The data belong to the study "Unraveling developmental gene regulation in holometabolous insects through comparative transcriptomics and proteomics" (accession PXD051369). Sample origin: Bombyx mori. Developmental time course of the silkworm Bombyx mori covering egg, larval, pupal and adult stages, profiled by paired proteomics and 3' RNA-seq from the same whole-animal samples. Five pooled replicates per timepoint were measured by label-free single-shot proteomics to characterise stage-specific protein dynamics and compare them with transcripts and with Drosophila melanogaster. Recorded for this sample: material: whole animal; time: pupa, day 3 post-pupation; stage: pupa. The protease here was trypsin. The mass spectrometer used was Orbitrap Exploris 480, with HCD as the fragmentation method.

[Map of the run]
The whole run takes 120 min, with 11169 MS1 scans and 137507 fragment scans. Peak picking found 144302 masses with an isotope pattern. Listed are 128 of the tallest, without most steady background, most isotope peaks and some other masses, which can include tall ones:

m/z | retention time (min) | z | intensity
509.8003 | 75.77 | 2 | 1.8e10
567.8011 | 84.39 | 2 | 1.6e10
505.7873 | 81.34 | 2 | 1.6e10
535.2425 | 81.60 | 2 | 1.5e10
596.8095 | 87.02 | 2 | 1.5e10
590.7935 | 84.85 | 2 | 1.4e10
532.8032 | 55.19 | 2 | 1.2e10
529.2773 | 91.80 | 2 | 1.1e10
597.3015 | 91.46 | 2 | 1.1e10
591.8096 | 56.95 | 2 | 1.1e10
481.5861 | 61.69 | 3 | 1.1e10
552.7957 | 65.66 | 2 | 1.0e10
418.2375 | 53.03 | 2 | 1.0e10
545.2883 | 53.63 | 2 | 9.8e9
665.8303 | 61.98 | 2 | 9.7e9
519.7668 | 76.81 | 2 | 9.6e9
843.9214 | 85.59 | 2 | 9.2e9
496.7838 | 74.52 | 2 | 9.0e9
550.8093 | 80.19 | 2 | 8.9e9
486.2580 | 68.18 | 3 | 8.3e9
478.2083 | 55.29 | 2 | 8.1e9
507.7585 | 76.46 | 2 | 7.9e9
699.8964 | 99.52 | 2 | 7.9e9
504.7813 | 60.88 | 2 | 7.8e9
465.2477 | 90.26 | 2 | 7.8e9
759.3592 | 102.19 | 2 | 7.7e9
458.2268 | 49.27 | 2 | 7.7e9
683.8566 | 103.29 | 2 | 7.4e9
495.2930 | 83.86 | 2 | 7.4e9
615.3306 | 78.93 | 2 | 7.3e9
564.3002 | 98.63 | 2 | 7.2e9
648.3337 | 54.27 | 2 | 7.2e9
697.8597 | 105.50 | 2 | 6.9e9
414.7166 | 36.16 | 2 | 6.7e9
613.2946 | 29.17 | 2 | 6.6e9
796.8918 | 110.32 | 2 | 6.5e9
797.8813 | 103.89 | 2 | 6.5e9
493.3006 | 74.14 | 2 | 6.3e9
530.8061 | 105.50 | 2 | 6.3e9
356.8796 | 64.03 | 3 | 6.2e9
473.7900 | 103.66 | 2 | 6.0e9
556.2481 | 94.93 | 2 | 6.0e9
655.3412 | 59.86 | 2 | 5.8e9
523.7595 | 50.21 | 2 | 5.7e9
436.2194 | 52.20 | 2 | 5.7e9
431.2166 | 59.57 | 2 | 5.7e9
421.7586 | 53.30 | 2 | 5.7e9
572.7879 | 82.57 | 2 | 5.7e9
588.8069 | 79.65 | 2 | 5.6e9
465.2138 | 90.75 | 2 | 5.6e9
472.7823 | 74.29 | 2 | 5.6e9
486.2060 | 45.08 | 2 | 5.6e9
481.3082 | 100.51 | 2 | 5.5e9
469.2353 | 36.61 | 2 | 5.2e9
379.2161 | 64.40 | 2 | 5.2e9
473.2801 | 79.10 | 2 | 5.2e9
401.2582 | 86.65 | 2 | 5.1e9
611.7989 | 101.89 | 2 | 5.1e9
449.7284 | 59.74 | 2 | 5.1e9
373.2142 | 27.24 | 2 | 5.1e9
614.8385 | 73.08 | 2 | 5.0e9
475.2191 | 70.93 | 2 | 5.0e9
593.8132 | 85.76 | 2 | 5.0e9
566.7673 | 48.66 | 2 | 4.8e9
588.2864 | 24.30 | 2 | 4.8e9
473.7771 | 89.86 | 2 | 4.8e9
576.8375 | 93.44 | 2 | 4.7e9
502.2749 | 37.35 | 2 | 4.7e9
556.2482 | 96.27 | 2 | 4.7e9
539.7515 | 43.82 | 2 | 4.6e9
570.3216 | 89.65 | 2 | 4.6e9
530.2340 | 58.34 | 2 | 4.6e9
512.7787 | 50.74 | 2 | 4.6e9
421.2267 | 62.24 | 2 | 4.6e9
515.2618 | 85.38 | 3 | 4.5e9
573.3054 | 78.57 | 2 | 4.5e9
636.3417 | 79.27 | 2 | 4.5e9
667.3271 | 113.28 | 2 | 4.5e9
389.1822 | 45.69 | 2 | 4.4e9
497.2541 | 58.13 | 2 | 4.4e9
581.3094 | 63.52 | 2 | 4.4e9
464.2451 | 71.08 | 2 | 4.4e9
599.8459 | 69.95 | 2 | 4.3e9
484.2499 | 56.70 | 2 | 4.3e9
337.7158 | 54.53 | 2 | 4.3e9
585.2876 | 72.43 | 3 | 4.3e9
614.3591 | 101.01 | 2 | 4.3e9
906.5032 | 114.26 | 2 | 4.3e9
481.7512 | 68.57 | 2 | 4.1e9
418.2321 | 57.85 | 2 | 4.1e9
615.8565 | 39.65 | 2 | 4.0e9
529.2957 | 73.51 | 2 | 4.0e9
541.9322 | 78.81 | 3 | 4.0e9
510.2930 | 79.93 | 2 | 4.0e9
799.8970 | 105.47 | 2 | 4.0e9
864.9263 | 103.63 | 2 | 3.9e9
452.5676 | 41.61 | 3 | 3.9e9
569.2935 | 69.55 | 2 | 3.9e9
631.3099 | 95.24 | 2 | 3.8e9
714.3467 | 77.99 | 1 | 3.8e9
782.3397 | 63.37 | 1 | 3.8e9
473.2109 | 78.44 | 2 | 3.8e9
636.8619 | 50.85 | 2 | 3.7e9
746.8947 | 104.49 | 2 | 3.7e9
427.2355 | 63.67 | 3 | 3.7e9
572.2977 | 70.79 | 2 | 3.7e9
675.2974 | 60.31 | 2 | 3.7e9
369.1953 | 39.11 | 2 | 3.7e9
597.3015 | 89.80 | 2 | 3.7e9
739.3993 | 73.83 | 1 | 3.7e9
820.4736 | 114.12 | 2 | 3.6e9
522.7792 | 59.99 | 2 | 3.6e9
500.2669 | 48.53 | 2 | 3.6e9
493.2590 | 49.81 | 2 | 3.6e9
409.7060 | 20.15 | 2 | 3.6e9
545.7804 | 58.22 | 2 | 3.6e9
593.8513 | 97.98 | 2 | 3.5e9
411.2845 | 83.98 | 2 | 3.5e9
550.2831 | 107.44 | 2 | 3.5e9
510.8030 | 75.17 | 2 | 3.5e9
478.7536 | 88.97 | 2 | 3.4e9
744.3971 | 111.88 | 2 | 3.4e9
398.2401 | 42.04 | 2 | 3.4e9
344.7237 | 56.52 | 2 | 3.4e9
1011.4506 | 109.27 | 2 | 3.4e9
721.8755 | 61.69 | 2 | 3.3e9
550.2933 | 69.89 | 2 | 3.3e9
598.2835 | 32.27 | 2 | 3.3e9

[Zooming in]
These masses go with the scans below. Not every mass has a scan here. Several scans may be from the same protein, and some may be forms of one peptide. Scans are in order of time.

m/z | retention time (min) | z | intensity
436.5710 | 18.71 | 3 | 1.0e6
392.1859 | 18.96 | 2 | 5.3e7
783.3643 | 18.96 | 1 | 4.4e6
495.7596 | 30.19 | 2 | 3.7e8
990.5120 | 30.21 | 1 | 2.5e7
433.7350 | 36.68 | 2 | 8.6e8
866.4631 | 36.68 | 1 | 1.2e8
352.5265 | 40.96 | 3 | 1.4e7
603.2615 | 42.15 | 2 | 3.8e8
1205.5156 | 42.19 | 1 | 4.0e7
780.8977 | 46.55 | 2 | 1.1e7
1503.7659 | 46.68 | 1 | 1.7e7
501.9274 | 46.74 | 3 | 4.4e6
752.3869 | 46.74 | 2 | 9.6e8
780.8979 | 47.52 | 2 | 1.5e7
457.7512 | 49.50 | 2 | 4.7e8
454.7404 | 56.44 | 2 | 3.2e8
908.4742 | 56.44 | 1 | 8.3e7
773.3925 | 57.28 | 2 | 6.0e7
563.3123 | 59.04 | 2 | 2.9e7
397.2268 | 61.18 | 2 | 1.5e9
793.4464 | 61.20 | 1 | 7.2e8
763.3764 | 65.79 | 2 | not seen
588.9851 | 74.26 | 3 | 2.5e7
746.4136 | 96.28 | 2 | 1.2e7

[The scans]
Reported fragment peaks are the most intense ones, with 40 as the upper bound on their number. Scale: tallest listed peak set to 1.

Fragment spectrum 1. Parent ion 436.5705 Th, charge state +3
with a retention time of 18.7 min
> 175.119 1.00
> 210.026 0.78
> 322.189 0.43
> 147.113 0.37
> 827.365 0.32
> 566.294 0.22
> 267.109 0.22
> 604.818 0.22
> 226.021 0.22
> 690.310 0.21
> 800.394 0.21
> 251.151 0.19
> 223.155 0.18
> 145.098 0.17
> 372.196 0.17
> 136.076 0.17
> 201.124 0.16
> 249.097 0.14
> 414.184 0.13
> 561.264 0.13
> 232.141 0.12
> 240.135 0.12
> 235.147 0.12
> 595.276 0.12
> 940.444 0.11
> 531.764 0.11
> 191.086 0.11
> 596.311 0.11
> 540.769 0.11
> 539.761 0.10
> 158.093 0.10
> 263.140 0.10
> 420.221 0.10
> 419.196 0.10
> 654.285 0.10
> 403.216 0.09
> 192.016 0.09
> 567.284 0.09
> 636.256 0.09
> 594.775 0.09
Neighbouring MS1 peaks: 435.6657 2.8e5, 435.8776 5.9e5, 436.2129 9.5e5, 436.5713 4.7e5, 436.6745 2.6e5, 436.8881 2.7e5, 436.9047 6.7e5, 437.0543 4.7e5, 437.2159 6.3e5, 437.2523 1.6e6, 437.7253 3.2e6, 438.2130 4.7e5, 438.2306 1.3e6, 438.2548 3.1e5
Interpreted peaks: 147.113 y1+ +K, 240.135 y4++ +ANF, 566.294 y5+ +S, 540.769 y9++, 604.818 y10++ +K, 403.216 y7-NH3++, 531.764 y9-H2O++
Potential peptides: {"VKEEQKSANFK": "firm, 99%"}
Protein: Apolipophorins (A0A8R2AHC4)

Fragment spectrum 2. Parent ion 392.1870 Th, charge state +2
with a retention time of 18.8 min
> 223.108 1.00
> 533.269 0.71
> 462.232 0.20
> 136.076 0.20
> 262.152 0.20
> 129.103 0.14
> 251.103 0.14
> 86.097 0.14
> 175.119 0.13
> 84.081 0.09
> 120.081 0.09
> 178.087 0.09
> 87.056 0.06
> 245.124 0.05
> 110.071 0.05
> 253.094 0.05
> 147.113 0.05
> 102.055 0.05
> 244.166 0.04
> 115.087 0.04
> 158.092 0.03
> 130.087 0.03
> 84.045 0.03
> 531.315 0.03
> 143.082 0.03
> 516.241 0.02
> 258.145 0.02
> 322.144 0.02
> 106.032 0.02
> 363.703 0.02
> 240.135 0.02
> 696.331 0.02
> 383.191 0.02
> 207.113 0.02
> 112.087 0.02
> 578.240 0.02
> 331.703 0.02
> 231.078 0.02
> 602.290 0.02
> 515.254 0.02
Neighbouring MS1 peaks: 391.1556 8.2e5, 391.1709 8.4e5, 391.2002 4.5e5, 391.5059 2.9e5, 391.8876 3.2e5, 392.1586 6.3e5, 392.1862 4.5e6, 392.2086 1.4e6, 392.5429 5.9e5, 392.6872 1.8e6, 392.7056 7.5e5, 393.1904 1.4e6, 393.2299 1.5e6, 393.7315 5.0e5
Interpreted peaks: 175.119 y1+ +R, 262.152 y2+ +S, 462.232 y4+ +AE, 533.269 y5+ +A, 696.331 y6+ +Y, 251.103 b2+ +SY, 322.144 b3+ +A, 158.092 y1-NH3+, 245.124 y2-NH3+, 515.254 y5-H2O+, 516.241 y5-NH3+, 223.108 a2+, 115.087 int. AA-CO, 143.082 int. AA, 84.045 imm E-H2O, 102.055 imm E, 112.087 imm R-NH3, 136.076 imm Y
Potential peptides: {"SYAAESR": "firm, 99%"}
Protein: Apolipophorins (A0A8R2AHC4)

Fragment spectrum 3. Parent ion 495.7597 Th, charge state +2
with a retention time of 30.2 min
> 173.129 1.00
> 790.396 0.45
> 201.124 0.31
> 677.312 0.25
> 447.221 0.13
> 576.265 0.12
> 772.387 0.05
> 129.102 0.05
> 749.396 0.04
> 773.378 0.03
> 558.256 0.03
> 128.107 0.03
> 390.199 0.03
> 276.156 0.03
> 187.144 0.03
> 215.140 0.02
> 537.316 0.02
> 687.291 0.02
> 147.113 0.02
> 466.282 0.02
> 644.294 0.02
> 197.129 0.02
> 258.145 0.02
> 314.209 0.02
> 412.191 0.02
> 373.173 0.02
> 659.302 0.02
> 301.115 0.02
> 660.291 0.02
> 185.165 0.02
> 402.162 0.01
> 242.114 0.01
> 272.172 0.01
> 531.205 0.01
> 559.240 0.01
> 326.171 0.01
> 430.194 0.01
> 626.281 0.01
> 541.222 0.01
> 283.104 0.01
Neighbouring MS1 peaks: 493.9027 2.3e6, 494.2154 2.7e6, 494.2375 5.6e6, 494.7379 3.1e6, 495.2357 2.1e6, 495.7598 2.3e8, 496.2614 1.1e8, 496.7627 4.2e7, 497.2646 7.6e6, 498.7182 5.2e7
Interpreted peaks: 147.113 y1+ +K, 276.156 y2+ +E, 390.199 y3+ +N, 447.221 y4+ +G, 576.265 y5+ +E, 677.312 y6+ +T, 790.396 y7+ +L, 201.124 b2+ +TV, 314.209 b3+ +L, 129.102 y1-H2O+, 258.145 y2-H2O+, 373.173 y3-NH3+, 430.194 y4-NH3+, 558.256 y5-H2O+, 559.240 y5-NH3+, 659.302 y6-H2O+, 660.291 y6-NH3+, 772.387 y7-H2O+, 173.129 a2+, 187.144 int. LT-CO, 197.129 int. LT-H2O, 215.140 int. LT, 283.104 int. EGN-H2O, 301.115 int. EGN, 402.162 int. TEGN
Potential peptides: {"TVLTEGNEK": "firm, 99%"}
Protein: Apolipophorins (A0A8R2AHC4)

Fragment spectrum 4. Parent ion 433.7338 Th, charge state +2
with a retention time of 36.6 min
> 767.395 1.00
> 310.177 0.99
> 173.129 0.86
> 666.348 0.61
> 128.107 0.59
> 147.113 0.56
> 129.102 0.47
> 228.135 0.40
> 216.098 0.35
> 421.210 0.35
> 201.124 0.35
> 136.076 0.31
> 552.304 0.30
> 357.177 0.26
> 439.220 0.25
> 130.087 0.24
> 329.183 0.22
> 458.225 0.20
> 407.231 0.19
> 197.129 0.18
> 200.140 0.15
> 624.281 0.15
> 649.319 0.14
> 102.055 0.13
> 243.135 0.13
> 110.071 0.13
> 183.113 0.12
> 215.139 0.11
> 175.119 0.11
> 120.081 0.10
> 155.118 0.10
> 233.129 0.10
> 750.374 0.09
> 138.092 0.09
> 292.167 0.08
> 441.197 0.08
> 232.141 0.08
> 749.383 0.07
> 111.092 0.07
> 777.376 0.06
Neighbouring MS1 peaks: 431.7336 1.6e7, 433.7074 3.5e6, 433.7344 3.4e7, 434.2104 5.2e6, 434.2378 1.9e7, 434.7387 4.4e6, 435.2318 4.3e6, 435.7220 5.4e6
Interpreted peaks: 147.113 y1+ +K, 310.177 y2+ +Y, 439.220 y3+ +E, 552.304 y4+ +L, 666.348 y5+ +N, 767.395 y6+ +T, 201.124 b2+ +VT, 129.102 y1-H2O+, 130.087 y1-NH3+, 292.167 y2-H2O+, 421.210 y3-H2O+, 649.319 y5-NH3+, 749.383 y6-H2O+, 750.374 y6-NH3+, 183.113 b2-H2O+, 173.129 a2+, 200.140 int. NL-CO, 215.139 int. LE-CO, 216.098 int. TN, 228.135 int. NL, 243.135 int. LE, 329.183 int. TNL, 357.177 int. NLE, 458.225 int. TNLE, 102.055 imm E, 136.076 imm Y
Potential peptides: {"VTNLEYK": "firm, 99%"}
Protein: Apolipophorins (A0A8R2AHC4)

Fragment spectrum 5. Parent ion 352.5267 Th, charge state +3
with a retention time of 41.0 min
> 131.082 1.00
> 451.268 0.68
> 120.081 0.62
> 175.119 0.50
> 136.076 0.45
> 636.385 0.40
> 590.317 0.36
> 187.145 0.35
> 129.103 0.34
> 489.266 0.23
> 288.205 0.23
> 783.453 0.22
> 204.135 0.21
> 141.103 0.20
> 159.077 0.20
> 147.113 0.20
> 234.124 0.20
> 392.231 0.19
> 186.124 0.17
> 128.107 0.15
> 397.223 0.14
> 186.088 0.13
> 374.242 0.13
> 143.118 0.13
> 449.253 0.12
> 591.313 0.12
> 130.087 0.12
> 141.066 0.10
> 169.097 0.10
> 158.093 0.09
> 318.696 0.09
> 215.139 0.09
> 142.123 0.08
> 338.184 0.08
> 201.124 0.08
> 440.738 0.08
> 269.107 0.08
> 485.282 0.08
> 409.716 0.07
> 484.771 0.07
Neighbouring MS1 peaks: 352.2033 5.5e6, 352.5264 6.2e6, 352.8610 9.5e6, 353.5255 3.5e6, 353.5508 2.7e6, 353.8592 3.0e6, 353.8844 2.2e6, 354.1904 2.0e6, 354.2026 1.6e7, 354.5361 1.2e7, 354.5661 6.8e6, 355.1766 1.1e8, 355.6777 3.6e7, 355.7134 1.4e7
Interpreted peaks: 175.119 y1+ +R, 288.205 y2+ +I, 451.268 y3+ +Y, 636.385 y4+ +K[Carbamidomethyl], 318.696 y4++, 783.453 y5+ +F, 392.231 y5++, 449.253 y6++ +N, 484.771 y7++ +A, 159.077 b2+ +SA, 158.093 y1-NH3+, 440.738 y6-NH3++, 141.066 b2-H2O+, 131.082 a2+, 186.088 int. AN, 120.081 imm F, 136.076 imm Y
Potential peptides: {"SANFK[Carbamidomethyl]YIR": "good, 90%"}
Protein: Apolipophorins (A0A8R2AHC4)

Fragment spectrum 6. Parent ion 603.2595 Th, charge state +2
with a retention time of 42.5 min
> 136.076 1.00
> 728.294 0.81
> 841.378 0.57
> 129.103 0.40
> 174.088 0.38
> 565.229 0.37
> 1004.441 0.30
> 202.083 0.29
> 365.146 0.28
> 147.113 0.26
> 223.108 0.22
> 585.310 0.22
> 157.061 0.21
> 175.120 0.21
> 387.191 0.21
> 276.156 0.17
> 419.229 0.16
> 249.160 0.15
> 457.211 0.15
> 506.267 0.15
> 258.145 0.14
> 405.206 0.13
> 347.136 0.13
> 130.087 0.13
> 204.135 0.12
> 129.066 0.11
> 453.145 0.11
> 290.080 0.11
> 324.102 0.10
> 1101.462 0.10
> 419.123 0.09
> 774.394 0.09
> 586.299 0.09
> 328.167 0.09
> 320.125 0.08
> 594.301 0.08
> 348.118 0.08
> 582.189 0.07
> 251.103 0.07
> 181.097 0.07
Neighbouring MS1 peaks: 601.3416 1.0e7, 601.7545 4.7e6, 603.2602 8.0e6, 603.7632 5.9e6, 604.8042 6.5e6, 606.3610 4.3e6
Interpreted peaks: 147.113 y1+ +K, 276.156 y2+ +E, 565.229 y4+ +C[Carbamidomethyl]E, 728.294 y5+ +Y, 841.378 y6+ +I, 1004.441 y7+ +Y, 202.083 b2+ +NS, 365.146 b3+ +Y, 129.103 y1-H2O+, 130.087 y1-NH3+, 258.145 y2-H2O+, 387.191 y3-H2O+, 347.136 b3-H2O+, 348.118 b3-NH3+, 174.088 a2+, 223.108 int. SY-CO, 251.103 int. SY, 290.080 int. C[Carbamidomethyl]E, 324.102 int. YC[Carbamidomethyl], 419.123 int. C[Carbamidomethyl]EE, 453.145 int. YC[Carbamidomethyl]E, 582.189 int. YC[Carbamidomethyl]EE, 136.076 imm Y
Potential peptides: {"NSYIYC[Carbamidomethyl]EEK": "firm, 99%"}
Protein: Apolipophorins (A0A8R2AHC4)

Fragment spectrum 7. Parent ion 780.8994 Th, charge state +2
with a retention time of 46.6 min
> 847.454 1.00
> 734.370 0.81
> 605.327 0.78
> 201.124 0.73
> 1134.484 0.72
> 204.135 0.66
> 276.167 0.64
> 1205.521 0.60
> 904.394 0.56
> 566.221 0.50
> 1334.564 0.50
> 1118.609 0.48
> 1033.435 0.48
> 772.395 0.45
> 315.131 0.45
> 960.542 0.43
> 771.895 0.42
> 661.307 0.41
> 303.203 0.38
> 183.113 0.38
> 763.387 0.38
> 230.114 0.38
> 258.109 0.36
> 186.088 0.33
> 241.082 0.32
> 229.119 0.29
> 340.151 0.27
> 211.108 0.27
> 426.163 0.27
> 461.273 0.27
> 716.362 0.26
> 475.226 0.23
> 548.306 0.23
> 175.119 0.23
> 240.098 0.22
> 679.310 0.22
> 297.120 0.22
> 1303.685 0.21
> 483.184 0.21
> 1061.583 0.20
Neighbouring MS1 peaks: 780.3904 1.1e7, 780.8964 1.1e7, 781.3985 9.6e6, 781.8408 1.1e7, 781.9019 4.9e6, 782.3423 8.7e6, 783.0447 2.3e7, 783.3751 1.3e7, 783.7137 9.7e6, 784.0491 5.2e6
Interpreted peaks: no ion series assigned
Potential peptides: none found

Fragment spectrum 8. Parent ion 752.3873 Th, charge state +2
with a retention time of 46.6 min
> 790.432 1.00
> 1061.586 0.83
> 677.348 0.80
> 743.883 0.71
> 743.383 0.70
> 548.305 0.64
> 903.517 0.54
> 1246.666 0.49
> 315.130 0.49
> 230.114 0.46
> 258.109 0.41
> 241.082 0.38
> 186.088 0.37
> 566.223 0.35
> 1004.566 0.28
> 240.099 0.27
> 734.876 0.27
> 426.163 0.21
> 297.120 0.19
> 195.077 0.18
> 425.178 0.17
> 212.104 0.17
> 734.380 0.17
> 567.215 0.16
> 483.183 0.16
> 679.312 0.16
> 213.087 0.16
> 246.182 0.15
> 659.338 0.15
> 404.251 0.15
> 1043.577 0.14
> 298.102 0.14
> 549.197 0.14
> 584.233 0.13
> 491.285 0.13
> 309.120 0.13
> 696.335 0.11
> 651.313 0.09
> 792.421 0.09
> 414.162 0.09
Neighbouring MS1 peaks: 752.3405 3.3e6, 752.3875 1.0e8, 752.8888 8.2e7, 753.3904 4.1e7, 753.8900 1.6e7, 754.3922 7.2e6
Interpreted peaks: 246.182 y2+ +VK, 404.251 y4+ +GT, 491.285 y5+ +S, 548.305 y6+ +G, 677.348 y7+ +E, 790.432 y8+ +I, 903.517 y9+ +I, 1004.566 y10+ +T, 1061.586 y11+ +G, 1246.666 y13+ +GQ, 258.109 b2+ +QE, 315.130 b3+ +G, 659.338 y7-H2O+, 1043.577 y11-H2O+, 240.099 b2-H2O+, 241.082 b2-NH3+, 297.120 b3-H2O+, 298.102 b3-NH3+, 425.178 b4-H2O+, 426.163 b4-NH3+, 483.183 b5-NH3+, 584.233 b6-NH3+, 696.335 b7-H2O+, 230.114 a2+, 743.383 precursor-H2O++, 186.088 int. GQ, 743.883 precursor-H2O++ isotope
Potential peptides: {"QEGQGTIIEGSGTVK": "firm, 99%"}
Protein: Apolipophorins (A0A8R2AHC4)

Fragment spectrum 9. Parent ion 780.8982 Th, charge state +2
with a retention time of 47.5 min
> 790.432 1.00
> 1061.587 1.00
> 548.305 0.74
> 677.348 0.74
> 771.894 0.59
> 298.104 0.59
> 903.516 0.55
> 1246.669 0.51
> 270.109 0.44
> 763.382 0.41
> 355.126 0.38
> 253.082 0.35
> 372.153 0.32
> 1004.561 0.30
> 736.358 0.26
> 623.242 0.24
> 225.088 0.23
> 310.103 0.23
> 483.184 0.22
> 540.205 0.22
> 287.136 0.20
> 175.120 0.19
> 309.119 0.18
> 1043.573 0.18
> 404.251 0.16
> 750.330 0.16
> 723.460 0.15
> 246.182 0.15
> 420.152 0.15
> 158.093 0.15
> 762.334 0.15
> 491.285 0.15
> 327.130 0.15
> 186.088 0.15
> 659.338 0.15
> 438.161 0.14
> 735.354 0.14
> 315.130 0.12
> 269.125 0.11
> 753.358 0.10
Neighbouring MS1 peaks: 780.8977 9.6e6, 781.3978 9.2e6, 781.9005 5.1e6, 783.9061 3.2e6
Interpreted peaks: 246.182 y2+ +VK, 404.251 y4+ +GT, 491.285 y5+ +S, 548.305 y6+ +G, 677.348 y7+ +E, 790.432 y8+ +I, 903.516 y9+ +I, 1004.561 y10+ +T, 1061.587 y11+ +G, 1246.669 y13+ +GQ, 315.130 b2+ +QE[Carbamidomethyl], 372.153 b3+ +G, 659.338 y7-H2O+, 1043.573 y11-H2O+, 298.104 b2-NH3+, 355.126 b3-NH3+, 483.184 b4-NH3+, 540.205 b5-NH3+, 753.358 b7-H2O+, 287.136 a2+, 771.894 precursor-H2O++, 158.093 int. GQ-CO, 186.088 int. GQ
Potential peptides: {"QE[Carbamidomethyl]GQGTIIEGSGTVK": "speculative, 35%", "[Carbamidomethyl]-QEGQGTIIEGSGTVK": "speculative, 30%"}
Protein: Apolipophorins (A0A8R2AHC4), if the peptide is right

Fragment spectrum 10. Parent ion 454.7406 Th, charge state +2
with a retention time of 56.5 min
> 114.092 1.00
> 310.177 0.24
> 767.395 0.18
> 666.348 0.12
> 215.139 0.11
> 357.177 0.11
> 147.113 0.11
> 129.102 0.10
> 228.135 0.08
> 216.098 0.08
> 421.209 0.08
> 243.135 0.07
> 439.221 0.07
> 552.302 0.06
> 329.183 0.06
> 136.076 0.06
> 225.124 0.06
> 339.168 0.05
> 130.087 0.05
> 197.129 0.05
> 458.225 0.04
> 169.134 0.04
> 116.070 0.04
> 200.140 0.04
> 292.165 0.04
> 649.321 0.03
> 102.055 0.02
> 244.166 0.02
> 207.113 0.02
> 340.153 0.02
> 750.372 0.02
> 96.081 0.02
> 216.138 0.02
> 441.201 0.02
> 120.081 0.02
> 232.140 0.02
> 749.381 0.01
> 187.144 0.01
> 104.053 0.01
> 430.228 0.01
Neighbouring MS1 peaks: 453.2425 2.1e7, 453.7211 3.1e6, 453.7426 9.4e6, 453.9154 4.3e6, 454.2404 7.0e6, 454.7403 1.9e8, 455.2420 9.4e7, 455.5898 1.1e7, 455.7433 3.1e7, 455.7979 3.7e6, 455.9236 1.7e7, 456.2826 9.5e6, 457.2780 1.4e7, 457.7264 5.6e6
Against scan 4, the neutral mass is about 42.01 Da heavier. The peaks in common include scan 4's y1+, y2+, y3+, y4+, y5+ and y6+. Moved by the same mass: that scan's b2+ to 243.135.
Interpreted peaks: 147.113 y1+ +K, 310.177 y2+ +Y, 439.221 y3+ +E, 552.302 y4+ +L, 666.348 y5+ +N, 767.395 y6+ +T, 243.135 b2+ +[Acetyl]-VT, 357.177 b3+ +N, 129.102 y1-H2O+, 130.087 y1-NH3+, 292.165 y2-H2O+, 421.209 y3-H2O+, 649.321 y5-NH3+, 749.381 y6-H2O+, 750.372 y6-NH3+, 225.124 b2-H2O+, 339.168 b3-H2O+, 340.153 b3-NH3+, 114.092 a1+, 215.139 a2+, 329.183 a3+, 200.140 int. NL-CO, 216.098 int. TN, 228.135 int. NL, 458.225 int. TNLE, 102.055 imm E, 136.076 imm Y
Potential peptides: {"[Acetyl]-VTNLEYK": "good, 85%"}
Protein: Apolipophorins (A0A8R2AHC4)

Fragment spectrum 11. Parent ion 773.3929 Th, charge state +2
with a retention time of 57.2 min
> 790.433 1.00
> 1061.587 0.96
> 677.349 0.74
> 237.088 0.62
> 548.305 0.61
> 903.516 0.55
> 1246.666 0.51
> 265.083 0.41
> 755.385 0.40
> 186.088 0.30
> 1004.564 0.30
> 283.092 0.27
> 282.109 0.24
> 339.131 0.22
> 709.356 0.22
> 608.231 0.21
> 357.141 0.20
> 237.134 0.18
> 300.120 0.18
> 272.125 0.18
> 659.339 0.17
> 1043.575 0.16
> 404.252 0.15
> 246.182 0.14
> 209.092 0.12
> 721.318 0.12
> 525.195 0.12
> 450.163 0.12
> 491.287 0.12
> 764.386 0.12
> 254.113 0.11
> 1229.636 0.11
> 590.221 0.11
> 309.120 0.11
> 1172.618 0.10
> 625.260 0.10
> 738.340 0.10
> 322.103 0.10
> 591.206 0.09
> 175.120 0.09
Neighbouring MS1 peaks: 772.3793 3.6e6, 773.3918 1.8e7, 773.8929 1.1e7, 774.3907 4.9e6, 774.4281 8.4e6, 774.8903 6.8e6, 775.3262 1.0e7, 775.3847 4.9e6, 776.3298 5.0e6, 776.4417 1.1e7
Interpreted peaks: 246.182 y2+ +VK, 404.252 y4+ +GT, 491.287 y5+ +S, 548.305 y6+ +G, 677.349 y7+ +E, 790.433 y8+ +I, 903.516 y9+ +I, 1004.564 y10+ +T, 1061.587 y11+ +G, 1246.666 y13+ +GQ, 300.120 b2+ +[Acetyl]-QE, 357.141 b3+ +G, 659.339 y7-H2O+, 1043.575 y11-H2O+, 1172.618 y12-NH3+, 1229.636 y13-NH3+, 282.109 b2-H2O+, 283.092 b2-NH3+, 339.131 b3-H2O+, 525.195 b5-NH3+, 625.260 b6-H2O+, 738.340 b7-H2O+, 272.125 a2+, 764.386 precursor-H2O++, 186.088 int. GQ
Potential peptides: {"[Acetyl]-QEGQGTIIEGSGTVK": "speculative, 35%"}
Protein: Apolipophorins (A0A8R2AHC4), if the peptide is right

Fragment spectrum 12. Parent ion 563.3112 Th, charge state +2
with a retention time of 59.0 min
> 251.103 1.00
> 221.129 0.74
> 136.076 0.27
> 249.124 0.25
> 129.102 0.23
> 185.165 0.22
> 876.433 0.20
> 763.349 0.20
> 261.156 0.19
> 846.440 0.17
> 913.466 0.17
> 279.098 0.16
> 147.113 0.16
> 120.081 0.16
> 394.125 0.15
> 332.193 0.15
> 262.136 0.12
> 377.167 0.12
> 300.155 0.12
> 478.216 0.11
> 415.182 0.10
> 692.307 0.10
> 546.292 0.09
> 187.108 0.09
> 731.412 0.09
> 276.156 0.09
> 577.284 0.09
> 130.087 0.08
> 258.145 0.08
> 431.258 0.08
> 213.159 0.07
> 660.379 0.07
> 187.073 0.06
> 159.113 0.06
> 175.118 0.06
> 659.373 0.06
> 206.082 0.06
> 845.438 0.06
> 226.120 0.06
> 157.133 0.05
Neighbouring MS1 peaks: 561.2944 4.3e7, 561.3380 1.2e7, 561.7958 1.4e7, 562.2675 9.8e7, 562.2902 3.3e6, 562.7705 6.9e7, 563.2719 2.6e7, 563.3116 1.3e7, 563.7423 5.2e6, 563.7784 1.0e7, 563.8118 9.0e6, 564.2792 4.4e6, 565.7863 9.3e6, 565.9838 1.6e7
Interpreted peaks: 147.113 y1+ +K, 913.466 y9+, 213.159 b2+ +VL, 129.102 y1-H2O+, 130.087 y1-NH3+, 185.165 a2+, 120.081 imm F
Potential peptides: {"VLSGSTSFISK": "tentative, 55%"}
Protein: Apolipophorins (A0A8R2AHC4), if the peptide is right

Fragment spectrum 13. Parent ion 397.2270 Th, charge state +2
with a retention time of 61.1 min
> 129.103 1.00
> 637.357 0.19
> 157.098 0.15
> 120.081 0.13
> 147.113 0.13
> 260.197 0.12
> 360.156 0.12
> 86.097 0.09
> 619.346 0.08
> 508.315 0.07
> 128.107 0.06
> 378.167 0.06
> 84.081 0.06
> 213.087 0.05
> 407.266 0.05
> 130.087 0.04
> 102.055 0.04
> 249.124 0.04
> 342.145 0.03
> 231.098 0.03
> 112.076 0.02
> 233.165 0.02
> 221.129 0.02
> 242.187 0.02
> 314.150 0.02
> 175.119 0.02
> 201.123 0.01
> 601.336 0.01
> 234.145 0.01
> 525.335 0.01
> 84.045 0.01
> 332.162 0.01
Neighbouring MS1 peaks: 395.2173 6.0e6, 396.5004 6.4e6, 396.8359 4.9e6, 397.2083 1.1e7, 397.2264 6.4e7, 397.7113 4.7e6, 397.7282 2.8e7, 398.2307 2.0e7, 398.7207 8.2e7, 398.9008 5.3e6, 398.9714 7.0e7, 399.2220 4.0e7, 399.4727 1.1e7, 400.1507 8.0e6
Interpreted peaks: 147.113 y1+ +K, 260.197 y2+ +L, 407.266 y3+ +F, 508.315 y4+ +T, 637.357 y5+ +E, 157.098 b2+ +GV, 130.087 y1-NH3+, 242.187 y2-H2O+, 619.346 y5-H2O+, 129.103 a2+, 213.087 int. ET-H2O, 221.129 int. TF-CO, 231.098 int. ET, 249.124 int. TF, 360.156 int. ETF-H2O, 378.167 int. ETF, 84.045 imm E-H2O, 84.081 imm K-NH3, 86.097 imm L/I, 102.055 imm E, 120.081 imm F
Potential peptides: {"GVETFLK": "good, 90%"}
Protein: Apolipophorins (A0A8R2AHC4)

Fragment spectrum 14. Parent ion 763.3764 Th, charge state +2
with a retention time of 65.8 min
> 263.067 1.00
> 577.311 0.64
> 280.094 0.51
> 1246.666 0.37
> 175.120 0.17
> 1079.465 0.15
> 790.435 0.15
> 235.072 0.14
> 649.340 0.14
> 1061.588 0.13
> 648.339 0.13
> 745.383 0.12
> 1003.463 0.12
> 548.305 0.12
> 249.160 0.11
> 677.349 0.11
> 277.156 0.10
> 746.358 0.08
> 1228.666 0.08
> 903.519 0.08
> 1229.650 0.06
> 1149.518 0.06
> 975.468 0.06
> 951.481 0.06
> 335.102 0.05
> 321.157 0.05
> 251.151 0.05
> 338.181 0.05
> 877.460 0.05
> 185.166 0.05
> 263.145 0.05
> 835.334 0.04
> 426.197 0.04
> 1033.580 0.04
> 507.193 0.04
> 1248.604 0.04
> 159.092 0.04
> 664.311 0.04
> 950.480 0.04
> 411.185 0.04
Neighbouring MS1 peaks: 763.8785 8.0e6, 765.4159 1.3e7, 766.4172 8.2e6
Interpreted peaks: 548.305 y6+, 677.349 y7+ +E, 790.435 y8+ +I, 903.519 y9+ +I, 1061.588 y11+ +GT, 1246.666 y13+ +GQ, 280.094 b2+ +QE[Cation:Na], 1228.666 y13-H2O+, 1229.650 y13-NH3+, 263.067 b2-NH3+
Potential peptides: {"QEGQGTIIEGSGTVK, carrying a sodium ion in place of a proton (+21.982 Da) at an undetermined site": "tentative, 40%"}
Protein: Apolipophorins (A0A8R2AHC4), if the peptide is right

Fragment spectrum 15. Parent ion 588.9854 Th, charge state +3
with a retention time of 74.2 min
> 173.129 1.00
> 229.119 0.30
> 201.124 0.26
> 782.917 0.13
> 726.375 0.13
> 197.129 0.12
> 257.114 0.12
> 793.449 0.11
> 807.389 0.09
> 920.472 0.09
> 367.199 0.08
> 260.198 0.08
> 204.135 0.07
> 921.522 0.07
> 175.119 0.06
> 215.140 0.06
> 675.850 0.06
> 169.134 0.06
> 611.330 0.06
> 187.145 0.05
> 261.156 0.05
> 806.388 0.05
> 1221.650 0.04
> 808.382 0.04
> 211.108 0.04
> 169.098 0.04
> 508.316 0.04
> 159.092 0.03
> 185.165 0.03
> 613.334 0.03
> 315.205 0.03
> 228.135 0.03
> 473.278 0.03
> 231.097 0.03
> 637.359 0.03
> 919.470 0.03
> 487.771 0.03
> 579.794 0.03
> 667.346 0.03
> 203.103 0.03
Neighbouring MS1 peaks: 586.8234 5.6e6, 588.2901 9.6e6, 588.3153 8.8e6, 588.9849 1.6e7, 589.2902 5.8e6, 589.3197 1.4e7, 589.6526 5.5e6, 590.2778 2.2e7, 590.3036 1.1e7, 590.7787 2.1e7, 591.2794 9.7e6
Against scan 13, the neutral mass is about 971.49 Da heavier. The peaks in common include that scan's y2+, y4+ and y5+.
Interpreted peaks: 260.198 y2+ +LK, 204.135 y3++ +F, 508.316 y4+ +T, 637.359 y5+ +E, 793.449 y7+ +GV, 1221.650 y11+, 611.330 y11++, 675.850 y12++ +E, 726.375 y13++ +T, 782.917 y14++ +L, 201.124 b2+ +TV, 173.129 a2+, 187.145 int. LT-CO, 197.129 int. LT-H2O, 203.103 int. TE-CO, 211.108 int. VE-H2O, 215.140 int. LT, 229.119 int. VE, 231.097 int. TE
Potential peptides: {"TVLTEGNEKGVETFLK": "firm, 99%"}
Protein: Apolipophorins (A0A8R2AHC4)

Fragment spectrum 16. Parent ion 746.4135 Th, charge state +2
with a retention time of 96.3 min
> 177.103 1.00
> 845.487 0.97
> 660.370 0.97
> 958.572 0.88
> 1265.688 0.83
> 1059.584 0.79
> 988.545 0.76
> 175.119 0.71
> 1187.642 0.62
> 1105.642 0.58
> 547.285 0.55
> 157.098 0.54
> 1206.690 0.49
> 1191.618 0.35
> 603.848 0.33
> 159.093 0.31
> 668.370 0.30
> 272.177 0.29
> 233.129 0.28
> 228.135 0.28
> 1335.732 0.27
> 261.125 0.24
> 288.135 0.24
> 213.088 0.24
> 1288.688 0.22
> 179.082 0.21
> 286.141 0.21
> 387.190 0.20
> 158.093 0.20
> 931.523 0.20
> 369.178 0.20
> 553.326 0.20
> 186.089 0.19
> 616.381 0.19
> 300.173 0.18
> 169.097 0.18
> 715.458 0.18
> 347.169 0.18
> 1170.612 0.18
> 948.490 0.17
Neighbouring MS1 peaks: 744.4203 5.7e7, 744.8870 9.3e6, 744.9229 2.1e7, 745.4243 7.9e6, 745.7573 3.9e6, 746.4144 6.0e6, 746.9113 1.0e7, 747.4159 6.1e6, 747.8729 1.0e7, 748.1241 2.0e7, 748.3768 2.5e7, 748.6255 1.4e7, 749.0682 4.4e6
Against scan 13, this peptide measures about 698.37 Da heavier. Shared peaks include that scan's b2+. Shifted by that mass: that scan's y1+ to 845.487 (y7+ here), y2+ to 958.572 (y8+ here), y3+ to 1105.642 (y9+ here), y4+ to 1206.690 (y10+ here), y5+ to 1335.732 (y11+ here).
Interpreted peaks: 175.119 y1+ +R, 347.169 y3+ +GD, 547.285 y5+ +SL, 660.370 y6+ +L, 845.487 y7+ +K[Carbamidomethyl], 958.572 y8+ +L, 1105.642 y9+ +F, 553.326 y9++, 1206.690 y10+ +T, 603.848 y10++, 1335.732 y11+ +E, 668.370 y11++, 157.098 b2+ +GV, 286.141 b3+ +E, 387.190 b4+ +T, 158.093 y1-NH3+, 369.178 b4-H2O+
Potential peptides: {"GVETFLK[Carbamidomethyl]LSLGDR": "good, 90%"}
Protein: Apolipophorins (A0A8R2AHC4)

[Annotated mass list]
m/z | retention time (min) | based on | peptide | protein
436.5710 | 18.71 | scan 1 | VKEEQKSANFK | Apolipophorins (A0A8R2AHC4)
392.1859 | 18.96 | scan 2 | SYAAESR | Apolipophorins (A0A8R2AHC4)
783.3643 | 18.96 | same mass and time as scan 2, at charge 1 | SYAAESR | Apolipophorins (A0A8R2AHC4)
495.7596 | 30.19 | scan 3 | TVLTEGNEK | Apolipophorins (A0A8R2AHC4)
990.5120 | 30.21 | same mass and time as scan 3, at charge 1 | TVLTEGNEK | Apolipophorins (A0A8R2AHC4)
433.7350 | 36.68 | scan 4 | VTNLEYK | Apolipophorins (A0A8R2AHC4)
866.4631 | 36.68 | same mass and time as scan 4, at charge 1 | VTNLEYK | Apolipophorins (A0A8R2AHC4)
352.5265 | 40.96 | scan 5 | SANFK[Carbamidomethyl]YIR | Apolipophorins (A0A8R2AHC4)
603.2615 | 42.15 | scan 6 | NSYIYC[Carbamidomethyl]EEK | Apolipophorins (A0A8R2AHC4)
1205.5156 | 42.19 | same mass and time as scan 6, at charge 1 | NSYIYC[Carbamidomethyl]EEK | Apolipophorins (A0A8R2AHC4)
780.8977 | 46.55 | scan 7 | not assigned | -
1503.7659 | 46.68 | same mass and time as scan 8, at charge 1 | QEGQGTIIEGSGTVK | Apolipophorins (A0A8R2AHC4)
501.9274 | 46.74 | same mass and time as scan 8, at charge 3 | QEGQGTIIEGSGTVK | Apolipophorins (A0A8R2AHC4)
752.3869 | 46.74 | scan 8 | QEGQGTIIEGSGTVK | Apolipophorins (A0A8R2AHC4)
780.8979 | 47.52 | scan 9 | QE[Carbamidomethyl]GQGTIIEGSGTVK (only a guess) | Apolipophorins (A0A8R2AHC4), if the peptide is right
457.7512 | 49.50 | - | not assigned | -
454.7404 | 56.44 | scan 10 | [Acetyl]-VTNLEYK | Apolipophorins (A0A8R2AHC4)
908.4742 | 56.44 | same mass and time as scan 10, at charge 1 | [Acetyl]-VTNLEYK | Apolipophorins (A0A8R2AHC4)
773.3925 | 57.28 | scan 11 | [Acetyl]-QEGQGTIIEGSGTVK (only a guess) | Apolipophorins (A0A8R2AHC4), if the peptide is right
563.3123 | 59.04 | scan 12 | VLSGSTSFISK (uncertain) | Apolipophorins (A0A8R2AHC4), if the peptide is right
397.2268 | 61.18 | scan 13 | GVETFLK | Apolipophorins (A0A8R2AHC4)
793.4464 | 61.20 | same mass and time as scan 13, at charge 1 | GVETFLK | Apolipophorins (A0A8R2AHC4)
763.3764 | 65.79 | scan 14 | QEGQGTIIEGSGTVK plus a sodium ion in place of a proton (+21.982 Da), site not determined (only a guess) | Apolipophorins (A0A8R2AHC4), if the peptide is right
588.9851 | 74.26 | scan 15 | TVLTEGNEKGVETFLK | Apolipophorins (A0A8R2AHC4)
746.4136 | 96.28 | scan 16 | GVETFLK[Carbamidomethyl]LSLGDR | Apolipophorins (A0A8R2AHC4)

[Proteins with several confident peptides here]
- Scans 1, 2, 3, 4, 5, 6, 8, 10, 13, 15 and 16: 10 peptides of Apolipophorins (A0A8R2AHC4). These scans cover residues 1988-2061 of its 3317 residues. Scans 9, 11, 12 and 14 may belong here too.